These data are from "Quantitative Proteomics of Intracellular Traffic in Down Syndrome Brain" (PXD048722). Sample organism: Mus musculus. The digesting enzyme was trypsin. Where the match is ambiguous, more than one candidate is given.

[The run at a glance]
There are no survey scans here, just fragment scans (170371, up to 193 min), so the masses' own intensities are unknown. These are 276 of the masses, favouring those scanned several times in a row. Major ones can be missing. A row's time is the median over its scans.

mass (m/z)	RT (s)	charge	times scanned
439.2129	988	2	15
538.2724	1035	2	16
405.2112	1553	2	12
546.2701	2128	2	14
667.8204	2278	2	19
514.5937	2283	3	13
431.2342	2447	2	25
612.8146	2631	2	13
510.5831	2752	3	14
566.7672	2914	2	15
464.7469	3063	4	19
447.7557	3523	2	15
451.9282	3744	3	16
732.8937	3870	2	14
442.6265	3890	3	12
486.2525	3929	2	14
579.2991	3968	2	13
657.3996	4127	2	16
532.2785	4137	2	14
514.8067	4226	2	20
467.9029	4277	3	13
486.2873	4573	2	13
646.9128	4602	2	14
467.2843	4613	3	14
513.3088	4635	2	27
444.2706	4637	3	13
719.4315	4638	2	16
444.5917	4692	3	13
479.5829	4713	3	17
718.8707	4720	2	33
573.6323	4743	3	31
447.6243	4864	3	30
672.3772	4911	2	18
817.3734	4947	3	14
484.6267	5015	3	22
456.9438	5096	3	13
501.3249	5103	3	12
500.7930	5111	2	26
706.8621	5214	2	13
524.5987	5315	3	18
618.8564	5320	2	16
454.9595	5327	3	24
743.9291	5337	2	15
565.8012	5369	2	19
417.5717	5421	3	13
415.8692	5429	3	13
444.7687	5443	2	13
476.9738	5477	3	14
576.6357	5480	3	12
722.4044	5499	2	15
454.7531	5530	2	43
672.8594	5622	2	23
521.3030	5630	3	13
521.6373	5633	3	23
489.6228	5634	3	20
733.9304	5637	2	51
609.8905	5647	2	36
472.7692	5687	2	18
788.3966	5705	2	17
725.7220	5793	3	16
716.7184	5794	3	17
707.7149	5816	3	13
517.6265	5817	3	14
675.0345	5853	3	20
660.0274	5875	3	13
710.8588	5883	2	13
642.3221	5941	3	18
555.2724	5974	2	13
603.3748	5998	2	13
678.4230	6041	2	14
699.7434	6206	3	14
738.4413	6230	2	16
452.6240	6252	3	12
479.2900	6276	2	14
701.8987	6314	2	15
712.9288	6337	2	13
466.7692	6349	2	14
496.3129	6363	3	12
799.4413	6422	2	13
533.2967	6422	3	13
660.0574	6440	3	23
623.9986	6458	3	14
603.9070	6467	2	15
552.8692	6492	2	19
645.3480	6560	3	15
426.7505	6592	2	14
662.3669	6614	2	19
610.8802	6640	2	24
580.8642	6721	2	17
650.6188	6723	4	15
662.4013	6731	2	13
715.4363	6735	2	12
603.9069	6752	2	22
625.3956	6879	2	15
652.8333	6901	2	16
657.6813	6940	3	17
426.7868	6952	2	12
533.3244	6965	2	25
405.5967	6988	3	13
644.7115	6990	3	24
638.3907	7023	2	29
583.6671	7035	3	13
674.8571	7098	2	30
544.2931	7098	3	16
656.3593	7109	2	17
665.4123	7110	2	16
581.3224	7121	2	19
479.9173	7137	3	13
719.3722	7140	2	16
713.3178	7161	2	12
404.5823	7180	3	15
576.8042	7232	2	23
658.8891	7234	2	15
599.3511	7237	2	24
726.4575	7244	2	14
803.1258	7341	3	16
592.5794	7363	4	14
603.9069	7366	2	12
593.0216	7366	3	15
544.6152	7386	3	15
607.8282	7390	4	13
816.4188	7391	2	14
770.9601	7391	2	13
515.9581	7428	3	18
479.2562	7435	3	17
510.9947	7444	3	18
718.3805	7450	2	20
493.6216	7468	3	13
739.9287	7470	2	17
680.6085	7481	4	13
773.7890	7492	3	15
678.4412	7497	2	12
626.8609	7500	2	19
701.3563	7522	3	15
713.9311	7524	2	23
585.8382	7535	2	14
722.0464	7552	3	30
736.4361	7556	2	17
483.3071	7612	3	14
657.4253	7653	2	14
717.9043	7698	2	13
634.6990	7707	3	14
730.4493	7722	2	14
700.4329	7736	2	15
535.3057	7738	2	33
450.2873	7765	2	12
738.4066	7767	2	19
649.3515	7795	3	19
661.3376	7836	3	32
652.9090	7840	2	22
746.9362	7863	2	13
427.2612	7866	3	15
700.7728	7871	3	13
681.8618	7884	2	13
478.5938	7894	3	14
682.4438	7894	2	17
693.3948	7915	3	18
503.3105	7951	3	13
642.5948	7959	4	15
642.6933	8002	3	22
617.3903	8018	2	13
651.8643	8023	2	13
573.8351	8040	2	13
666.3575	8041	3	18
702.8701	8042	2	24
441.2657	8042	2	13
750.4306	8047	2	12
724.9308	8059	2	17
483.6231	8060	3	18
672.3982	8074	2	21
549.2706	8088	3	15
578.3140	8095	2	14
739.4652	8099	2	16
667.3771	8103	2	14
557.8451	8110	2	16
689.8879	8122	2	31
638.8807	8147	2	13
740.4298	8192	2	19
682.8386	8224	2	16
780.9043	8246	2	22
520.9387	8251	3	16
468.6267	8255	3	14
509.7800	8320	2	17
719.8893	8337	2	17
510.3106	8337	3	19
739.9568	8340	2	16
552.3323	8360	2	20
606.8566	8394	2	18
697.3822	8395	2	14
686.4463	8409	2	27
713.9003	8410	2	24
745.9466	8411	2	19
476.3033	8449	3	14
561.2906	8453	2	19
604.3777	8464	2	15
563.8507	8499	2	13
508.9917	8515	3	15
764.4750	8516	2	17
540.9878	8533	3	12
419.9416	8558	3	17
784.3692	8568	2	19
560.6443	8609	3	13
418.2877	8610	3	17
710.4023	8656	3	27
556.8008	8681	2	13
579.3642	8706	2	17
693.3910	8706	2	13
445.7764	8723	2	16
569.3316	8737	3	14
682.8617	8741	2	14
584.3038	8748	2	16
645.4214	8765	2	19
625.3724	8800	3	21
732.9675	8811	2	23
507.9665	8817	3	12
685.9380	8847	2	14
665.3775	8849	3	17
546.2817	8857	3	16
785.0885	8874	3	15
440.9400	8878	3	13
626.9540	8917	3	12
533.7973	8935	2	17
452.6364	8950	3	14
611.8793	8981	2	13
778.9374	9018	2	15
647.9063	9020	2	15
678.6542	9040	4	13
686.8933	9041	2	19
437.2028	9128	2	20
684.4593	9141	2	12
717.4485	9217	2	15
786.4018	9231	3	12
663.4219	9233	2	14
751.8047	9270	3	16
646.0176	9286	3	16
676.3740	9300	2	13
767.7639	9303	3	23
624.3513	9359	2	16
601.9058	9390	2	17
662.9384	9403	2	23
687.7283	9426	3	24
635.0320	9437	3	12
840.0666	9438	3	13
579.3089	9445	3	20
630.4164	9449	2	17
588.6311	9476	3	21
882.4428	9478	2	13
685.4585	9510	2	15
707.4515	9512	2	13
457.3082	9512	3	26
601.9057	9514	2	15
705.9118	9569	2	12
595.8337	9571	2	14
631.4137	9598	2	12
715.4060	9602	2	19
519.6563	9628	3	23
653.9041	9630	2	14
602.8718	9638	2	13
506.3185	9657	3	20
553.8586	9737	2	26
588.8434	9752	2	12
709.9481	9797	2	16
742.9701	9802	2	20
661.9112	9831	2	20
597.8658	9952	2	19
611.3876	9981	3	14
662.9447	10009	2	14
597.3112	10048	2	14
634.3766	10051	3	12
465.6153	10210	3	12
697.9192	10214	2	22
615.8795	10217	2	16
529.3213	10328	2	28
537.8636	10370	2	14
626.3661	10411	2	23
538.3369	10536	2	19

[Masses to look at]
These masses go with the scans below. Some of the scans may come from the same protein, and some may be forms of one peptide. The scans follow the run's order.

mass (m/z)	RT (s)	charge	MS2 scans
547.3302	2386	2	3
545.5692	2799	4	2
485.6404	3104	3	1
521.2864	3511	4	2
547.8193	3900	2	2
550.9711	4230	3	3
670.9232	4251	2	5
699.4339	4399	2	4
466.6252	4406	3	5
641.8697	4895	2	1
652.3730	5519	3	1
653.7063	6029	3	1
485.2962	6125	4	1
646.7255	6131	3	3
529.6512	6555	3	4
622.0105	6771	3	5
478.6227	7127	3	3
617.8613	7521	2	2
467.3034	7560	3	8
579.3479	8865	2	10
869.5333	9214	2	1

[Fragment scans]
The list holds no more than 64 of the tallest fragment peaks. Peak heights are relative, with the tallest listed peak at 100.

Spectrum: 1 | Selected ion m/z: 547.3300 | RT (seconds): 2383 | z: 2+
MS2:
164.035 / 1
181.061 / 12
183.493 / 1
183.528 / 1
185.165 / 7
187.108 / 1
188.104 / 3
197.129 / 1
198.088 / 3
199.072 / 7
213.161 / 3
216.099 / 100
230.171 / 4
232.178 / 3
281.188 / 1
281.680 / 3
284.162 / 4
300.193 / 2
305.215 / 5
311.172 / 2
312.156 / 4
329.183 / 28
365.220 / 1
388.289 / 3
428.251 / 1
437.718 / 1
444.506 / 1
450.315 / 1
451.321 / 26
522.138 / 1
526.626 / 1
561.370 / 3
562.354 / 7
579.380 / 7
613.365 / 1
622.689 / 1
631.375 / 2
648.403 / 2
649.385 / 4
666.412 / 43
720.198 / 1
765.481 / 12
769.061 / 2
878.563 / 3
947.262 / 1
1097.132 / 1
Top hit: SQLVSQK(tmtpro) (very high, 99%)
Protein: Unconventional myosin-Va (Myo5a, Q99104)
Ion assignments: 451.32 (y1); 579.38 (y2); 666.41 (y3); 765.48 (y4); 878.56 (y5); 216.10 (b2); 329.18 (b3); 428.25 (b4); 561.37 (y2-H2O); 562.35 (y2-NH3); 648.40 (y3-H2O); 649.39 (y3-NH3); 198.09 (b2-H2O); 199.07 (b2-NH3); 311.17 (b3-H2O); 312.16 (b3-NH3); 188.10 (a2); 185.17 (internal LV-CO); 187.11 (internal VS); 213.16 (internal LV); 300.19 (internal LVS); 305.22 (whole tag)

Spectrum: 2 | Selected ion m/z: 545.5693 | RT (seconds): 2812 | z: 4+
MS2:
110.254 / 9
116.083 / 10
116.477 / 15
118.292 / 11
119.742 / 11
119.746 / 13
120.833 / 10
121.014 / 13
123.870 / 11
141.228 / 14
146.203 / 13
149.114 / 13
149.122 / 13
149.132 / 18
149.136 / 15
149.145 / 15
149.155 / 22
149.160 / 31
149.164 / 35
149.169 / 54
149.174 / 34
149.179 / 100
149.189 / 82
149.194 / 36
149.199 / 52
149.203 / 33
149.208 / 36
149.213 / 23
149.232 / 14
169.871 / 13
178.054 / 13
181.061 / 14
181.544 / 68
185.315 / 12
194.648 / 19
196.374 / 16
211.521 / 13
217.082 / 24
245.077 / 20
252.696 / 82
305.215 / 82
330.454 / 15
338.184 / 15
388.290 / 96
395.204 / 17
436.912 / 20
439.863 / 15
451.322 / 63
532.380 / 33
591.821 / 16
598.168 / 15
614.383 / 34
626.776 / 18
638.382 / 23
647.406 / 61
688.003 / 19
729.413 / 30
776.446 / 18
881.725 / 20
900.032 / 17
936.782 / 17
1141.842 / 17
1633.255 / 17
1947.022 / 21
Top hit: K(tmtpro)VDEQNK(tmtpro)DYK(tmtpro) (high, 85%)
Protein: Unconventional myosin-Va (Myo5a, Q99104)
Ion assignments: 451.32 (y1); 614.38 (y2); 729.41 (y3); 638.38 (y5 2+); 532.38 (b2); 647.41 (b3); 776.45 (b4); 305.22 (whole tag)

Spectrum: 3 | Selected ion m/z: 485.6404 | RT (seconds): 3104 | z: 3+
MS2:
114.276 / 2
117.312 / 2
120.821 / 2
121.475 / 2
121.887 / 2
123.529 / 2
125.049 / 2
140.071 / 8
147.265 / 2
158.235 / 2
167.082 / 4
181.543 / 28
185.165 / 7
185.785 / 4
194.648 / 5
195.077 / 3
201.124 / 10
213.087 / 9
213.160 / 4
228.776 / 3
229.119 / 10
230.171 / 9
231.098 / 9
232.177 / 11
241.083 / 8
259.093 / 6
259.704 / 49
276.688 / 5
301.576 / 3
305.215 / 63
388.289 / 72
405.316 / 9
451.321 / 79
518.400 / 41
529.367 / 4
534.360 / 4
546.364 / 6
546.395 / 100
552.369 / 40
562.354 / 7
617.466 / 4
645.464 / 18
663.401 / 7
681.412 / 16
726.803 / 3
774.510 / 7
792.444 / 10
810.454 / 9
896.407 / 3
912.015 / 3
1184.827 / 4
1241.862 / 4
Top hit: K(tmtpro)LVEETK(tmtpro) (moderate, 75%); else (tmtpro)-KLVEETK(tmtpro) (very low, 10%)
Localization is not certain.
Protein: Unconventional myosin-Va (Myo5a, Q99104)
Ion assignments under the best match: 451.32 (y1); 552.37 (y2); 276.69 (y2 2+); 681.41 (y3); 810.45 (y4); 546.40 (b2); 645.46 (b3); 774.51 (b4); 534.36 (y2-H2O); 663.40 (y3-H2O); 792.44 (y4-H2O); 529.37 (b2-NH3); 405.32 (a1); 518.40 (a2); 617.47 (a3); 185.17 (internal LV-CO); 201.12 (internal VE-CO); 213.09 (internal ET-H2O); 213.16 (internal LV); 229.12 (internal VE); 231.10 (internal ET); 241.08 (internal EE-H2O); 259.09 (internal EE); 305.22 (whole tag)

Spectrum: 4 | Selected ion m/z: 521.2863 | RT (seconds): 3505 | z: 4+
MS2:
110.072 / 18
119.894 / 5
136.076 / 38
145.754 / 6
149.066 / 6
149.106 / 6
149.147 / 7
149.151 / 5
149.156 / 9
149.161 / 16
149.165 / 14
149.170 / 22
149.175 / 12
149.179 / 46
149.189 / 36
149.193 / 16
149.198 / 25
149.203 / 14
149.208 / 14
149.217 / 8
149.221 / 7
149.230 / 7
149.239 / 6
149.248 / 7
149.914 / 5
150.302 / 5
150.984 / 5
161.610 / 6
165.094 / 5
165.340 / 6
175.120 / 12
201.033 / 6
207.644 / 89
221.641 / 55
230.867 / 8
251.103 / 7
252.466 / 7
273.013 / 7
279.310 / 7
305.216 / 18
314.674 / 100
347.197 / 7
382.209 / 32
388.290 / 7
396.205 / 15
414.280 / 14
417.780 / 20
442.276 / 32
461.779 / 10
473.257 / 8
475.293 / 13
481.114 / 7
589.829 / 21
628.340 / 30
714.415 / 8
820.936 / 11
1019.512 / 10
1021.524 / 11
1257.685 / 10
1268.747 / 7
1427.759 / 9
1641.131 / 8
Top hit: (tmtpro)-HADYLNDDQK(tmtpro)VR (very high, 99%)
Protein: Unconventional myosin-Va (Myo5a, Q99104)
Ion assignments: 175.12 (y1); 417.78 (y4 2+); 475.29 (y5 2+); 589.83 (y7 2+); 820.94 (y11 2+); 442.28 (b1); 221.64 (b1 2+); 628.34 (b3); 314.67 (b3 2+); 396.21 (b4 2+); 414.28 (a1); 110.07 (imm(H)); 136.08 (imm(Y)); 305.22 (whole tag)

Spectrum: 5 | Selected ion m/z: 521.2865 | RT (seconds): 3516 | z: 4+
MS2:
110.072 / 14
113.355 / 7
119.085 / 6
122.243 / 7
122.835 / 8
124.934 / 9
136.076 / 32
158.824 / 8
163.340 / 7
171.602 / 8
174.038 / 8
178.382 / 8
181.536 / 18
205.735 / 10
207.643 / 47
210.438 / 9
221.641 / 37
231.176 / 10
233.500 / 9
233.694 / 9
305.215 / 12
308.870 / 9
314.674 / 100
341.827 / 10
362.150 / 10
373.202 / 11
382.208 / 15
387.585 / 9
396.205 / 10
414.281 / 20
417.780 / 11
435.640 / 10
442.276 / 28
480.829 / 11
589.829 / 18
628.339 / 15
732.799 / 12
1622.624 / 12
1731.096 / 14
The same precursor as scan 4 and at about the same time. Shared peaks include scan 4's b1, b1 2+, b3, b3 2+, b4 2+, y4 2+ and y7 2+.
Top hit: (tmtpro)-HADYLNDDQK(tmtpro)VR (high, 90%)
Protein: Unconventional myosin-Va (Myo5a, Q99104)
Ion assignments: 417.78 (y4 2+); 589.83 (y7 2+); 442.28 (b1); 221.64 (b1 2+); 628.34 (b3); 314.67 (b3 2+); 396.21 (b4 2+); 414.28 (a1); 110.07 (imm(H)); 136.08 (imm(Y)); 305.22 (whole tag)

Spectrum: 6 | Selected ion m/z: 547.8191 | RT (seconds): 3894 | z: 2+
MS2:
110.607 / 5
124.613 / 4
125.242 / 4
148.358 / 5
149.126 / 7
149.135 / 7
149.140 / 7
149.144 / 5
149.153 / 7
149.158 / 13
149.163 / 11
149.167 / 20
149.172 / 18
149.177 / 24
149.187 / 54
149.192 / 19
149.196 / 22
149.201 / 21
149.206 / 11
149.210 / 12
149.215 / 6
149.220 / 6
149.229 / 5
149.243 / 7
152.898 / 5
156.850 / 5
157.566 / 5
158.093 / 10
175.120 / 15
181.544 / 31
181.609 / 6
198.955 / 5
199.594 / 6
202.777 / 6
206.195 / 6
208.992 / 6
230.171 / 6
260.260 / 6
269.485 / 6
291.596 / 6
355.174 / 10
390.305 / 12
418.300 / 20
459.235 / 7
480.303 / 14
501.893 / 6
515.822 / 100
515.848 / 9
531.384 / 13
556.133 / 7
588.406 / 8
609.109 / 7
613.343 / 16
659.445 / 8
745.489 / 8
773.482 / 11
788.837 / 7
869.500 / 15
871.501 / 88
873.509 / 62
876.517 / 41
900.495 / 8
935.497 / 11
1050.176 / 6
Top hit: (tmtpro)-IIGANM(ox)R (high, 90%)
Protein: Unconventional myosin-Va (Myo5a, Q99104) (or a close relative)
Ion assignments: 175.12 (y1); 418.30 (b1); 531.38 (b2); 588.41 (b3); 659.45 (b4); 773.48 (b5); 158.09 (y1-NH3); 613.34 (y6-CH4SO); 390.31 (a1); 745.49 (a5); 515.82 (precursor-CH4SO 2+)

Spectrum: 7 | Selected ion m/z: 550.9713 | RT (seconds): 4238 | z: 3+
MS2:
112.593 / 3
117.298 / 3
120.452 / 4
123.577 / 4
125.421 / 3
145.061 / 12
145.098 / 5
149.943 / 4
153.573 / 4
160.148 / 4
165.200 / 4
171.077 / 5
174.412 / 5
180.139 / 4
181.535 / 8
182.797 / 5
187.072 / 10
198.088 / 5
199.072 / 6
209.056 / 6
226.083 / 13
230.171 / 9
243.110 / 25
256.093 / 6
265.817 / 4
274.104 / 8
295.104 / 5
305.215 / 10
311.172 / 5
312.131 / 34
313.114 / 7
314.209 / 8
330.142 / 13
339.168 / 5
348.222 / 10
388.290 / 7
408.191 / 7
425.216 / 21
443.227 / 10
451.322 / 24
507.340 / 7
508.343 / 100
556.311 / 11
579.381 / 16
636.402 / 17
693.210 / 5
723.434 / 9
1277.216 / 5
Top hit: NQSIIVSGESGAGK(tmtpro) (very high, 99%)
Protein: Unconventional myosin-Va (Myo5a, Q99104) (or a close relative)
Ion assignments: 451.32 (y1); 508.34 (y2); 579.38 (y3); 636.40 (y4); 723.43 (y5); 243.11 (b2); 330.14 (b3); 443.23 (b4); 556.31 (b5); 226.08 (b2-NH3); 312.13 (b3-H2O); 313.11 (b3-NH3); 425.22 (b4-H2O); 145.06 (internal SG); 187.07 (internal GE); 256.09 (internal SGE-H2O); 274.10 (internal SGE); 314.21 (internal SII); 305.22 (whole tag)

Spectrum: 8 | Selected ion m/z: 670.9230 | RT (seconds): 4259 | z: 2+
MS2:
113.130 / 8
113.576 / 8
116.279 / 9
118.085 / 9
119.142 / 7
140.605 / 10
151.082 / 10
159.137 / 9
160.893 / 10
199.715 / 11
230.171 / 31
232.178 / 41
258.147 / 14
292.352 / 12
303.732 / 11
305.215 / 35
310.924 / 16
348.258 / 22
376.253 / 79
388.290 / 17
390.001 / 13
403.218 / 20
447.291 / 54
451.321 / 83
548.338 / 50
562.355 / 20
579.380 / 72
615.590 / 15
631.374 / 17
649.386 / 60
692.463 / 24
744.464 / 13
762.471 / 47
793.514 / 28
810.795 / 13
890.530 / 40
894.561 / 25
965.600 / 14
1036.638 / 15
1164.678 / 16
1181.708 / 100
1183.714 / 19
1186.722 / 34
Top hit: (tmtpro)-AATTIQK(tmtpro) (very high, 99%)
Protein: Unconventional myosin-Va (Myo5a, Q99104)
Ion assignments: 451.32 (y1); 579.38 (y2); 692.46 (y3); 793.51 (y4); 894.56 (y5); 965.60 (y6); 376.25 (b1); 447.29 (b2); 548.34 (b3); 649.39 (b4); 762.47 (b5); 890.53 (b6); 562.36 (y2-NH3); 631.37 (b4-H2O); 744.46 (b5-H2O); 348.26 (a1); 305.22 (whole tag)

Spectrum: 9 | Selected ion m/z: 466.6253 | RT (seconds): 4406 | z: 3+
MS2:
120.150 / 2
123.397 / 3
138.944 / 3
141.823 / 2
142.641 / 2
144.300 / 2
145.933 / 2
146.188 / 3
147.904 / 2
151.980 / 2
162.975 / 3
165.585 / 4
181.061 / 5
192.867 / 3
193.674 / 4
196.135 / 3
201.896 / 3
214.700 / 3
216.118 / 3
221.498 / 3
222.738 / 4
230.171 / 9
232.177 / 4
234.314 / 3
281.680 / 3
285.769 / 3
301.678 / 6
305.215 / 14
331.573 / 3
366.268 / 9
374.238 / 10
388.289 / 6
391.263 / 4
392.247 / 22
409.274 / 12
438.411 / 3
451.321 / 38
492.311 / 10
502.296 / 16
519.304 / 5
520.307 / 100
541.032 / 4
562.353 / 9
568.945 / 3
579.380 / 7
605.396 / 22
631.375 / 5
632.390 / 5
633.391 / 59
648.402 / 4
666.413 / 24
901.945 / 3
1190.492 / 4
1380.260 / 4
Relative to scan 1, the neutral mass is about 304.21 Da heavier. The peaks in common include scan 1's y1, y2 and y3. Shifted by that mass: scan 1's b2 to 520.31, b3 to 633.39.
Top hit: (tmtpro)-SQLVSQK(tmtpro) (very high, 98%)
Protein: Unconventional myosin-Va (Myo5a, Q99104)
Ion assignments: 451.32 (y1); 579.38 (y2); 666.41 (y3); 392.25 (b1); 520.31 (b2); 633.39 (b3); 562.35 (y2-NH3); 281.68 (y2-NH3 2+); 648.40 (y3-H2O); 374.24 (y4-H2O 2+); 502.30 (b2-H2O); 492.31 (a2); 605.40 (a3); 305.22 (whole tag)

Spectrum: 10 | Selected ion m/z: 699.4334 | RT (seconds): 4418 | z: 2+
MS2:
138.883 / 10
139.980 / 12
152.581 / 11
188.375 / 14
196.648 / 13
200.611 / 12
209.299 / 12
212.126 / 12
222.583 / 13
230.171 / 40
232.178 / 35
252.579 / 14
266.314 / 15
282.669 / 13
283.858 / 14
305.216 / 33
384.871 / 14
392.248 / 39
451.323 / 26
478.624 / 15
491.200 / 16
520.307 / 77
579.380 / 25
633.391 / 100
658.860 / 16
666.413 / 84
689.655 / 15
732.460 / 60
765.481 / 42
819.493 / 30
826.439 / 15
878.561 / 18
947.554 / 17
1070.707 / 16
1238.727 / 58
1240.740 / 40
Same neutral mass as scan 9, at another charge and at about the same time. Shared peaks include that scan's b1, b2, b3, y1, y2 and y3.
Top hit: (tmtpro)-SQLVSQK(tmtpro) (very high, 99%)
Protein: Unconventional myosin-Va (Myo5a, Q99104)
Ion assignments: 451.32 (y1); 579.38 (y2); 666.41 (y3); 765.48 (y4); 878.56 (y5); 392.25 (b1); 520.31 (b2); 633.39 (b3); 732.46 (b4); 819.49 (b5); 947.55 (b6); 305.22 (whole tag)

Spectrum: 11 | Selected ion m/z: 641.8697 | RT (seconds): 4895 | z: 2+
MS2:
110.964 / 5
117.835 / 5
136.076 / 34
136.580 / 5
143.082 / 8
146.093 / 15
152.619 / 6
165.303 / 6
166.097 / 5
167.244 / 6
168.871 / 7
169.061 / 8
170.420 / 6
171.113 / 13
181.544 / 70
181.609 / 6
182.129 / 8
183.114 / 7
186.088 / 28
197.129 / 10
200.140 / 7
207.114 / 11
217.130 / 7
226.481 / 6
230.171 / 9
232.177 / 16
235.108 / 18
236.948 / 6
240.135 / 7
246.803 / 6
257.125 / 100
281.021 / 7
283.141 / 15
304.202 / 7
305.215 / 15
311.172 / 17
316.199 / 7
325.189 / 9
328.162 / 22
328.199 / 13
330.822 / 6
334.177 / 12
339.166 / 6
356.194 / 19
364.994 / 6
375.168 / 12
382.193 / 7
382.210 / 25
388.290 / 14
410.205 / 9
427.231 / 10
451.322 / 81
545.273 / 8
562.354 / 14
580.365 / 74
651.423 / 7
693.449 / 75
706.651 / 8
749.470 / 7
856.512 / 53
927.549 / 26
Top hit: AGQVAYLEK(tmtpro) (very high, 99%)
Protein: Unconventional myosin-Va (Myo5a, Q99104) (or a close relative)
Ion assignments: 451.32 (y1); 580.37 (y2); 693.45 (y3); 856.51 (y4); 927.55 (y5); 257.13 (b3); 356.19 (b4); 427.23 (b5); 562.35 (y2-H2O); 339.17 (b4-NH3); 410.21 (b5-NH3); 328.20 (a4); 171.11 (internal VA); 186.09 (internal GQ); 207.11 (internal AY-CO); 235.11 (internal AY); 334.18 (internal VAY); 136.08 (imm(Y)); 305.22 (whole tag)

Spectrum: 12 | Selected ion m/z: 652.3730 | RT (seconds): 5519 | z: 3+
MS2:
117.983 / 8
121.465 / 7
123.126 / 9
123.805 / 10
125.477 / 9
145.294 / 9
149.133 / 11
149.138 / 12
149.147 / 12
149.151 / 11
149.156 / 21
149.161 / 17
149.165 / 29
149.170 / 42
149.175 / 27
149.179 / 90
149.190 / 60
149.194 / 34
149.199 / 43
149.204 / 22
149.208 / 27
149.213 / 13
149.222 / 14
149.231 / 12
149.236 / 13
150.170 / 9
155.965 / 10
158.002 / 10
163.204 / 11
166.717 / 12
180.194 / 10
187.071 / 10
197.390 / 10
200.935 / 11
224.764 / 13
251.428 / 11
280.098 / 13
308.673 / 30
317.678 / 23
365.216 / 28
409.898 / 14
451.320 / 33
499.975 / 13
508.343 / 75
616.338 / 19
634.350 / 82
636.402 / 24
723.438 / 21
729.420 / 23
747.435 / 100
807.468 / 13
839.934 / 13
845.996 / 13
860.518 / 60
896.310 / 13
Against scan 7, this peptide measures about 304.21 Da heavier. The peaks in common include that scan's y1, y2, y4 and y5. Moved by the same mass: that scan's b3 to 634.35, b4 to 747.44, b5 to 860.52.
Top hit: (tmtpro)-NQSIIVSGESGAGK(tmtpro) (very high, 99%)
Protein: Unconventional myosin-Va (Myo5a, Q99104) (or a close relative)
Ion assignments: 451.32 (y1); 508.34 (y2); 636.40 (y4); 723.44 (y5); 634.35 (b3); 747.44 (b4); 860.52 (b5); 616.34 (b3-H2O); 729.42 (b4-H2O)

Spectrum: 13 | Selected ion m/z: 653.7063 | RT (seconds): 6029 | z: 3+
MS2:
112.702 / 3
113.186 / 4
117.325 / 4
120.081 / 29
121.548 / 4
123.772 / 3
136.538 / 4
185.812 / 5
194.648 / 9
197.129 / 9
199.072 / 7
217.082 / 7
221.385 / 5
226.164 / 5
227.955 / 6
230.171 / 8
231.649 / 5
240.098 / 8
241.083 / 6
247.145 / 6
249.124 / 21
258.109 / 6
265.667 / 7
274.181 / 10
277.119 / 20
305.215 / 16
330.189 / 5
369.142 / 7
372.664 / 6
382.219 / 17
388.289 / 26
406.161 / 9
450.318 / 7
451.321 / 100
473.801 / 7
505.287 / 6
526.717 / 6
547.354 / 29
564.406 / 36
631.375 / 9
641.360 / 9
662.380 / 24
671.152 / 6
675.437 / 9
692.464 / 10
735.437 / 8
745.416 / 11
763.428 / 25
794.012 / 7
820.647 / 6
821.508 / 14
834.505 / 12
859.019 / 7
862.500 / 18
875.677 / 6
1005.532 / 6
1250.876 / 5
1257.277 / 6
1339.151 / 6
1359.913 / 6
Top hit: NK(tmtpro)DTVFEEQIK(tmtpro) (very high, 99%)
Protein: Unconventional myosin-Va (Myo5a, Q99104)
Ion assignments: 451.32 (y1); 226.16 (y1 2+); 564.41 (y2); 692.46 (y3); 821.51 (y4); 547.35 (b2); 274.18 (b2 2+); 662.38 (b3); 763.43 (b4); 382.22 (b4 2+); 862.50 (b5); 505.29 (b6 2+); 675.44 (y3-NH3); 265.67 (b2-NH3 2+); 745.42 (b4-H2O); 735.44 (a4); 834.51 (a5); 199.07 (internal DT-H2O); 217.08 (internal DT); 240.10 (internal EQ-H2O); 247.15 (internal VF); 249.12 (internal FE-CO); 258.11 (internal EQ); 277.12 (internal FE); 406.16 (internal FEE); 120.08 (imm(F)); 305.22 (whole tag)

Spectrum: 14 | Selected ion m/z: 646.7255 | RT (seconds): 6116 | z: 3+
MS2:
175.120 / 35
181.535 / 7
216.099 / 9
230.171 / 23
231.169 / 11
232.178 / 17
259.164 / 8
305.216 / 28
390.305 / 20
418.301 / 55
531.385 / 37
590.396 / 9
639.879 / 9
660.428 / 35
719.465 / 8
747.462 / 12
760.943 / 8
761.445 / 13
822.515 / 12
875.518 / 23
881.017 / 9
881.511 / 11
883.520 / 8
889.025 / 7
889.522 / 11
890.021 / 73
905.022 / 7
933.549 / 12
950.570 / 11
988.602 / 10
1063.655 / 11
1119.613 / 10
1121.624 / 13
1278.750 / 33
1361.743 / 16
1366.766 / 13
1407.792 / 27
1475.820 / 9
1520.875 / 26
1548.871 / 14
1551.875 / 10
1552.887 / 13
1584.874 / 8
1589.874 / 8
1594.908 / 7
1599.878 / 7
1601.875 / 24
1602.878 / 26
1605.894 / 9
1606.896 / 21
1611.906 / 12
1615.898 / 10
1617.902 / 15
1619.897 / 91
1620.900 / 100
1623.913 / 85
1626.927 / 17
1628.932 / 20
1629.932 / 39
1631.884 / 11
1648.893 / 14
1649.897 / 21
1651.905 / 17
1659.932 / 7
Top hit: (tmtpro)-LLESQLQSQK(tmtpro)R (very high, 99%)
Protein: Unconventional myosin-Va (Myo5a, Q99104)
Ion assignments: 175.12 (y1); 822.52 (y4); 950.57 (y5); 1063.66 (y6); 1278.75 (y8); 639.88 (y8 2+); 1407.79 (y9); 1520.88 (y10); 760.94 (y10 2+); 418.30 (b1); 531.39 (b2); 660.43 (b3); 747.46 (b4); 875.52 (b5); 988.60 (b6); 590.40 (y2-NH3); 933.55 (y5-NH3); 390.31 (a1); 719.47 (a4); 305.22 (whole tag); 761.45 (y10 2+ M+1)

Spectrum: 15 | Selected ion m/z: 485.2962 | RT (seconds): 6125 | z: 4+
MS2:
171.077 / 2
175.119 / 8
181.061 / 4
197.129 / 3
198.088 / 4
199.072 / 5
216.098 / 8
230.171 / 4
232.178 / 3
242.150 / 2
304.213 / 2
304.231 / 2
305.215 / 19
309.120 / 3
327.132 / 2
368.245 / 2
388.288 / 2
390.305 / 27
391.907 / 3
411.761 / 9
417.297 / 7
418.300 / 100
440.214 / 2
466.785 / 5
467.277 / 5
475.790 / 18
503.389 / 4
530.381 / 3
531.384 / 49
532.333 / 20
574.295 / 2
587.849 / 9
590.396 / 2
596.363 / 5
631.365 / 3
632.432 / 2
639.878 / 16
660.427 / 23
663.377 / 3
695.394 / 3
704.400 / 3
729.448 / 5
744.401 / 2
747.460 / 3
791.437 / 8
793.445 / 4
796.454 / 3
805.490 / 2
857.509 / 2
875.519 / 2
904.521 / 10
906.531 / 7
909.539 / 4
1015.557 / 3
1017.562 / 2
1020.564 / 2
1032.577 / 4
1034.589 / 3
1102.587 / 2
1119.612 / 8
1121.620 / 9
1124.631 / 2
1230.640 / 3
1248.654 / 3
The same neutral mass as scan 14, in a different charge state and at about the same time. Recurring here: scan 14's b1, b2, b3, b4, b5, y1 and y8 2+.
Top hit: (tmtpro)-LLESQLQSQK(tmtpro)R (very high, 99%)
Protein: Unconventional myosin-Va (Myo5a, Q99104)
Ion assignments: 175.12 (y1); 304.21 (y2 2+); 368.25 (y3 2+); 411.76 (y4 2+); 475.79 (y5 2+); 532.33 (y6 2+); 596.36 (y7 2+); 639.88 (y8 2+); 704.40 (y9 2+); 418.30 (b1); 531.38 (b2); 660.43 (b3); 747.46 (b4); 875.52 (b5); 590.40 (y2-NH3); 805.49 (y4-NH3); 466.79 (y5-H2O 2+); 467.28 (y5-NH3 2+); 587.85 (y7-NH3 2+); 631.37 (y8-NH3 2+); 695.39 (y9-H2O 2+); 729.45 (b4-H2O); 857.51 (b5-H2O); 390.31 (a1); 503.39 (a2); 632.43 (a3); 198.09 (internal SQ-H2O); 216.10 (internal SQ); 242.15 (internal QL); 305.22 (whole tag)

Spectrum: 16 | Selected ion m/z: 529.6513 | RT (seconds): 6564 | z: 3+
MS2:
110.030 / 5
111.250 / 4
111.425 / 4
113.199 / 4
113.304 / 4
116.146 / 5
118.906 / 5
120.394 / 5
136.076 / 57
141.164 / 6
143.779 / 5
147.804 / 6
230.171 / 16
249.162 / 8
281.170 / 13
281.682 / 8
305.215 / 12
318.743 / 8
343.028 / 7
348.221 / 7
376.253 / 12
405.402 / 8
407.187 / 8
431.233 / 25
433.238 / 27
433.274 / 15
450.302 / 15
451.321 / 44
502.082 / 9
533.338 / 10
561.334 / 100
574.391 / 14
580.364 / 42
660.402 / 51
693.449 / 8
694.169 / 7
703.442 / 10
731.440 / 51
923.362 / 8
Compared with scan 11, the neutral mass is about 304.21 Da heavier. Recurring here: scan 11's y1, y2 and y3. Shifted by that mass: that scan's b3 to 561.33, b4 to 660.40, b5 to 731.44.
Top hit: (tmtpro)-AGQVAYLEK(tmtpro) (very high, 99%)
Protein: Unconventional myosin-Va (Myo5a, Q99104) (or a close relative)
Ion assignments: 451.32 (y1); 580.36 (y2); 693.45 (y3); 376.25 (b1); 433.27 (b2); 561.33 (b3); 660.40 (b4); 731.44 (b5); 281.68 (y2-H2O 2+); 533.34 (a3); 703.44 (a5); 136.08 (imm(Y)); 305.22 (whole tag)

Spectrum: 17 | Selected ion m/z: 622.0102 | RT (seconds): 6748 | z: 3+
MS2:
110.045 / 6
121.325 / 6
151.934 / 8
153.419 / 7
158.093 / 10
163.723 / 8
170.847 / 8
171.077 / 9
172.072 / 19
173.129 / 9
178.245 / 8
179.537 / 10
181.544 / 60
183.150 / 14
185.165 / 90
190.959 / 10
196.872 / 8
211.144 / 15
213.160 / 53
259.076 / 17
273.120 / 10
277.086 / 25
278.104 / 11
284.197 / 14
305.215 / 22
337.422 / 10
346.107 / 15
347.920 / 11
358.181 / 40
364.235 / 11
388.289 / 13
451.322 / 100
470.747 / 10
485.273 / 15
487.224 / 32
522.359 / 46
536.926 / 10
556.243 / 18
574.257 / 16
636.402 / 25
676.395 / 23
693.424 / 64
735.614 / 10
Top hit: VLASNPIM(ox)ESIGNAK(tmtpro) (very high, 98%)
Protein: Unconventional myosin-Va (Myo5a, Q99104)
Ion assignments: 451.32 (y1); 522.36 (y2); 636.40 (y3); 693.42 (y4); 213.16 (b2); 284.20 (b3); 485.27 (b5); 676.40 (y4-NH3); 185.17 (a2); 172.07 (internal GN); 183.15 (internal PI-CO); 211.14 (internal PI); 259.08 (internal M(ox)E-H2O); 273.12 (internal ASN); 277.09 (internal M(ox)E); 358.18 (internal PIM(ox)); 487.22 (internal PIM(ox)E); 574.26 (internal PIM(ox)ES); 305.22 (whole tag)

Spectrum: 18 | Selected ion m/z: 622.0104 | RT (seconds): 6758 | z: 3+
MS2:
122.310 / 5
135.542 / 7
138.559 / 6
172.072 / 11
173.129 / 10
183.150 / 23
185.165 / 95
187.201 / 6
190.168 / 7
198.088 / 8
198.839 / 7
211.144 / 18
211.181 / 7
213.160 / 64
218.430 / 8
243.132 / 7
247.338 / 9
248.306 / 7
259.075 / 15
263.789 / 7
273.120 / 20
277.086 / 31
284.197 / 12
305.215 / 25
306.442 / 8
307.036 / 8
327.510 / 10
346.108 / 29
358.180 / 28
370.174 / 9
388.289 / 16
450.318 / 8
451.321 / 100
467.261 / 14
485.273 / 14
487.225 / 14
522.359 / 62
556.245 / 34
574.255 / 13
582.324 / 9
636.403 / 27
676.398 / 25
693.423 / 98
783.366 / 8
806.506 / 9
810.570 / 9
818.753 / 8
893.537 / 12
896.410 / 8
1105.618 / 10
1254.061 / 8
Same precursor as scan 17 and at about the same time. Recurring here: that scan's b2, b3, b5, y1, y2, y3 and y4.
Top hit: VLASNPIM(ox)ESIGNAK(tmtpro) (very high, 99%)
Protein: Unconventional myosin-Va (Myo5a, Q99104)
Ion assignments: 451.32 (y1); 522.36 (y2); 636.40 (y3); 693.42 (y4); 806.51 (y5); 893.54 (y6); 213.16 (b2); 284.20 (b3); 485.27 (b5); 582.32 (b6); 676.40 (y4-NH3); 1105.62 (y8-CH4SO); 467.26 (b5-H2O); 185.17 (a2); 172.07 (internal GN); 183.15 (internal PI-CO); 211.14 (internal PI); 259.08 (internal M(ox)E-H2O); 273.12 (internal ASN); 277.09 (internal M(ox)E); 358.18 (internal PIM(ox)); 370.17 (internal ASNP); 487.23 (internal PIM(ox)E); 574.26 (internal PIM(ox)ES); 305.22 (whole tag)

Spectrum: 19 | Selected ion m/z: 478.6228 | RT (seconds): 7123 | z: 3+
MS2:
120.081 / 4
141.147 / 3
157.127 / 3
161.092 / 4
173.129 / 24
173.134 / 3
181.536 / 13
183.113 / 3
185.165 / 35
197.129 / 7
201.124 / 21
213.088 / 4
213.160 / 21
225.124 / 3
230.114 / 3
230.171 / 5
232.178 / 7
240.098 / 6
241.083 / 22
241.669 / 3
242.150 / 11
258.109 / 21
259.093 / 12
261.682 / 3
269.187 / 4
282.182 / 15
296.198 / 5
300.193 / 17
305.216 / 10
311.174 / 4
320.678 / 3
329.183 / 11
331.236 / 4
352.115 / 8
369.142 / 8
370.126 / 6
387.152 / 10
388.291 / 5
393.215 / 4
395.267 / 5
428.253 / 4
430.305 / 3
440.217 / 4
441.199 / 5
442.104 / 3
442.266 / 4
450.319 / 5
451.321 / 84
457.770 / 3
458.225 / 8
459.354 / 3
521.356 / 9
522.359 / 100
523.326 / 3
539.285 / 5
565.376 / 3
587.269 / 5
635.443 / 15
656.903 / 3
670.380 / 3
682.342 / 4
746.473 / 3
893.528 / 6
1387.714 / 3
Top hit: VLSLQEEIAK(tmtpro) (very high, 99%)
Protein: Unconventional myosin-Va (Myo5a, Q99104)
Ion assignments: 451.32 (y1); 522.36 (y2); 261.68 (y2 2+); 635.44 (y3); 893.53 (y5); 213.16 (b2); 300.19 (b3); 670.38 (b6); 746.47 (y4-H2O); 282.18 (b3-H2O); 395.27 (b4-H2O); 523.33 (b5-H2O); 185.17 (a2); 173.13 (internal LS-CO); 183.11 (internal LS-H2O); 201.12 (internal LS); 230.11 (internal QE-CO); 240.10 (internal QE-H2O); 241.08 (internal EE-H2O); 242.15 (internal LQ); 258.11 (internal QE); 259.09 (internal EE); 311.17 (internal SLQ-H2O); 329.18 (internal SLQ); 369.14 (internal QEE-H2O); 387.15 (internal QEE); 442.27 (internal LSLQ); 458.23 (internal SLQE); 305.22 (whole tag)

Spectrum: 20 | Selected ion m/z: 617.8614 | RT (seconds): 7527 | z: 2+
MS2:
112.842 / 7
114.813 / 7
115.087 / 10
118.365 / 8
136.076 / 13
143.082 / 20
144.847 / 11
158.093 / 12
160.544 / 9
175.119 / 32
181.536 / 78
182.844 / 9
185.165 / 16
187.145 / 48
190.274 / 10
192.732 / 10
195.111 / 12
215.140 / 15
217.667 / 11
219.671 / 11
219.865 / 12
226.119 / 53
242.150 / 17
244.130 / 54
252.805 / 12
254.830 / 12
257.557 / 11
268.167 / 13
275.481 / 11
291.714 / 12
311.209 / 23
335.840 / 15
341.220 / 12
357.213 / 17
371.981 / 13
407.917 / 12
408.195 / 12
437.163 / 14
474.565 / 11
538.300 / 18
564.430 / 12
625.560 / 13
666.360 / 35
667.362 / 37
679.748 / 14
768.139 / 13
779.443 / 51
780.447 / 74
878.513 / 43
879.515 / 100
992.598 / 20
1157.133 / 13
Top hit: AATIVIQSYLR (very high, 99%)
Protein: Unconventional myosin-Va (Myo5a, Q99104)
Ion assignments: 175.12 (y1); 538.30 (y4); 666.36 (y5); 779.44 (y6); 878.51 (y7); 143.08 (b2); 244.13 (b3); 357.21 (b4); 158.09 (y1-NH3); 226.12 (b3-H2O); 115.09 (a2); 341.22 (internal VIQ); 136.08 (imm(Y))

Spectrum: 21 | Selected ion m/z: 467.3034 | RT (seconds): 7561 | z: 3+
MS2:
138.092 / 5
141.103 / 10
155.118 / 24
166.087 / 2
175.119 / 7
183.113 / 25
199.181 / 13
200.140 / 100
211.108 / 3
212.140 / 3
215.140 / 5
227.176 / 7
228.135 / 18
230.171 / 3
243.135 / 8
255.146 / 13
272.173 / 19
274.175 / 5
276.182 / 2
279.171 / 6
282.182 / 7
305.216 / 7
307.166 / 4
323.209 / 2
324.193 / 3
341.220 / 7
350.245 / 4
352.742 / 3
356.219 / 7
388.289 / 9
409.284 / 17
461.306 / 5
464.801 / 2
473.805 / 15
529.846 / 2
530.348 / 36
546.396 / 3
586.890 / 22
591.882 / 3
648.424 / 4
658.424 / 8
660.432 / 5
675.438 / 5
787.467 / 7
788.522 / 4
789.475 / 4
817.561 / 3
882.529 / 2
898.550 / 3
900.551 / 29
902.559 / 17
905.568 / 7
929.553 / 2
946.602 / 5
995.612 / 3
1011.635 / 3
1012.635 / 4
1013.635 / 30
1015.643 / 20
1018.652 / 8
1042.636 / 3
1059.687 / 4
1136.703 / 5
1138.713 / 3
Top hit: NLILELK(tmtpro)PR (very high, 99%)
Protein: Unconventional myosin-Va (Myo5a, Q99104)
Ion assignments: 175.12 (y1); 272.17 (y2); 352.74 (y3 2+); 817.56 (y4); 409.28 (y4 2+); 946.60 (y5); 473.81 (y5 2+); 1059.69 (y6); 530.35 (y6 2+); 586.89 (y7 2+); 228.14 (b2); 341.22 (b3); 255.15 (y2-NH3); 464.80 (y5-H2O 2+); 211.11 (b2-NH3); 323.21 (b3-H2O); 324.19 (b3-NH3); 200.14 (a2); 461.31 (precursor-H2O 3+); 199.18 (internal LI-CO); 215.14 (internal LE-CO); 227.18 (internal LI); 243.14 (internal LE); 356.22 (internal ILE); 546.40 (internal LK(tmtpro)); 675.44 (internal ELK(tmtpro)); 788.52 (internal LELK(tmtpro)); 305.22 (whole tag)

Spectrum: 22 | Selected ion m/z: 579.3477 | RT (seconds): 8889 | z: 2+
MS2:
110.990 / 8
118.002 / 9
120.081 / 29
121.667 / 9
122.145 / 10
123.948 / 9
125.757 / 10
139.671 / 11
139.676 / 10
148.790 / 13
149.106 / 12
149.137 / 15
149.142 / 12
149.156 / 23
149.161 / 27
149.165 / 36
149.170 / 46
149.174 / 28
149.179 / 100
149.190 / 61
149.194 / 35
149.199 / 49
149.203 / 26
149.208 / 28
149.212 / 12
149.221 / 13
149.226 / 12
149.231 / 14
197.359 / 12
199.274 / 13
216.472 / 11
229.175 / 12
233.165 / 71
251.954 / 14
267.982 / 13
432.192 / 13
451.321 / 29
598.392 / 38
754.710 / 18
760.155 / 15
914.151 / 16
Top hit: unknown

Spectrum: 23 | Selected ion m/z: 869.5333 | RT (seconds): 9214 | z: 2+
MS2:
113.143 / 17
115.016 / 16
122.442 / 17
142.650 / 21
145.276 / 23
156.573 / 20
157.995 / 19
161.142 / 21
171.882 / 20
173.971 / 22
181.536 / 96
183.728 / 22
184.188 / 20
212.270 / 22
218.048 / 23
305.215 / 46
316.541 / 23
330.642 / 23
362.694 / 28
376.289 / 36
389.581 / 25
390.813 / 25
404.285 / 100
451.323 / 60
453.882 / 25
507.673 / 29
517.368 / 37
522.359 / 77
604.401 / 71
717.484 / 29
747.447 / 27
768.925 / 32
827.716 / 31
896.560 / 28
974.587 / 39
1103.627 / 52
Compared with scan 19, this peptide measures about 304.21 Da heavier. The peaks in common include that scan's y1 and y2. Moved by the same mass: scan 19's b2 to 517.37, b3 to 604.40, b6 to 974.59.
Top hit: (tmtpro)-VLSLQEEIAK(tmtpro) (very high, 99%)
Protein: Unconventional myosin-Va (Myo5a, Q99104)
Ion assignments: 451.32 (y1); 522.36 (y2); 404.29 (b1); 517.37 (b2); 604.40 (b3); 717.48 (b4); 974.59 (b6); 1103.63 (b7); 376.29 (a1); 305.22 (whole tag)

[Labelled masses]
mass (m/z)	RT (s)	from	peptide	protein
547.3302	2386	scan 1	SQLVSQK(tmtpro)	Myo5a
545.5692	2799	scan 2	K(tmtpro)VDEQNK(tmtpro)DYK(tmtpro)	Myo5a
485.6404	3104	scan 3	K(tmtpro)LVEETK(tmtpro) (site uncertain)	Myo5a
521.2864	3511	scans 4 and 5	(tmtpro)-HADYLNDDQK(tmtpro)VR	Myo5a
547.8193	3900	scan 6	(tmtpro)-IIGANM(ox)R	Myo5a (or a close relative)
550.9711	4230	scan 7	NQSIIVSGESGAGK(tmtpro)	Myo5a (or a close relative)
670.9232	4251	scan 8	(tmtpro)-AATTIQK(tmtpro)	Myo5a
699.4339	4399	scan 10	(tmtpro)-SQLVSQK(tmtpro)	Myo5a
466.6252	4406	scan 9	(tmtpro)-SQLVSQK(tmtpro)	Myo5a
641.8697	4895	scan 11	AGQVAYLEK(tmtpro)	Myo5a (or a close relative)
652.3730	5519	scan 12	(tmtpro)-NQSIIVSGESGAGK(tmtpro)	Myo5a (or a close relative)
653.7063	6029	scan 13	NK(tmtpro)DTVFEEQIK(tmtpro)	Myo5a
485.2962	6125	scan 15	(tmtpro)-LLESQLQSQK(tmtpro)R	Myo5a
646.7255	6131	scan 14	(tmtpro)-LLESQLQSQK(tmtpro)R	Myo5a
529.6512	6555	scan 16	(tmtpro)-AGQVAYLEK(tmtpro)	Myo5a (or a close relative)
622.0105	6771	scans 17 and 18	VLASNPIM(ox)ESIGNAK(tmtpro)	Myo5a
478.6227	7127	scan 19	VLSLQEEIAK(tmtpro)	Myo5a
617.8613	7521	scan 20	AATIVIQSYLR	Myo5a
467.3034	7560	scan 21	NLILELK(tmtpro)PR	Myo5a
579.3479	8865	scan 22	unassigned	-
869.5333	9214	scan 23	(tmtpro)-VLSLQEEIAK(tmtpro)	Myo5a

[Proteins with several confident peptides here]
- Scans 1, 2, 3, 4, 5, 6, 7, 8, 9, 10, 11, 12, 13, 14, 15, 16, 17, 18, 19, 20, 21 and 23: 14 peptides of Unconventional myosin-Va (Myo5a, Q99104). These scans cover residues 156-169, 196-210, 234-240, 568-578, 752-760, 817-823, 839-849, 935-944, 985-994, 1059-1065, 1271-1277, 1321-1331, 1488-1496 and 1517-1528 of its 1853 residues. 3 of the peptides could also come from a close relative.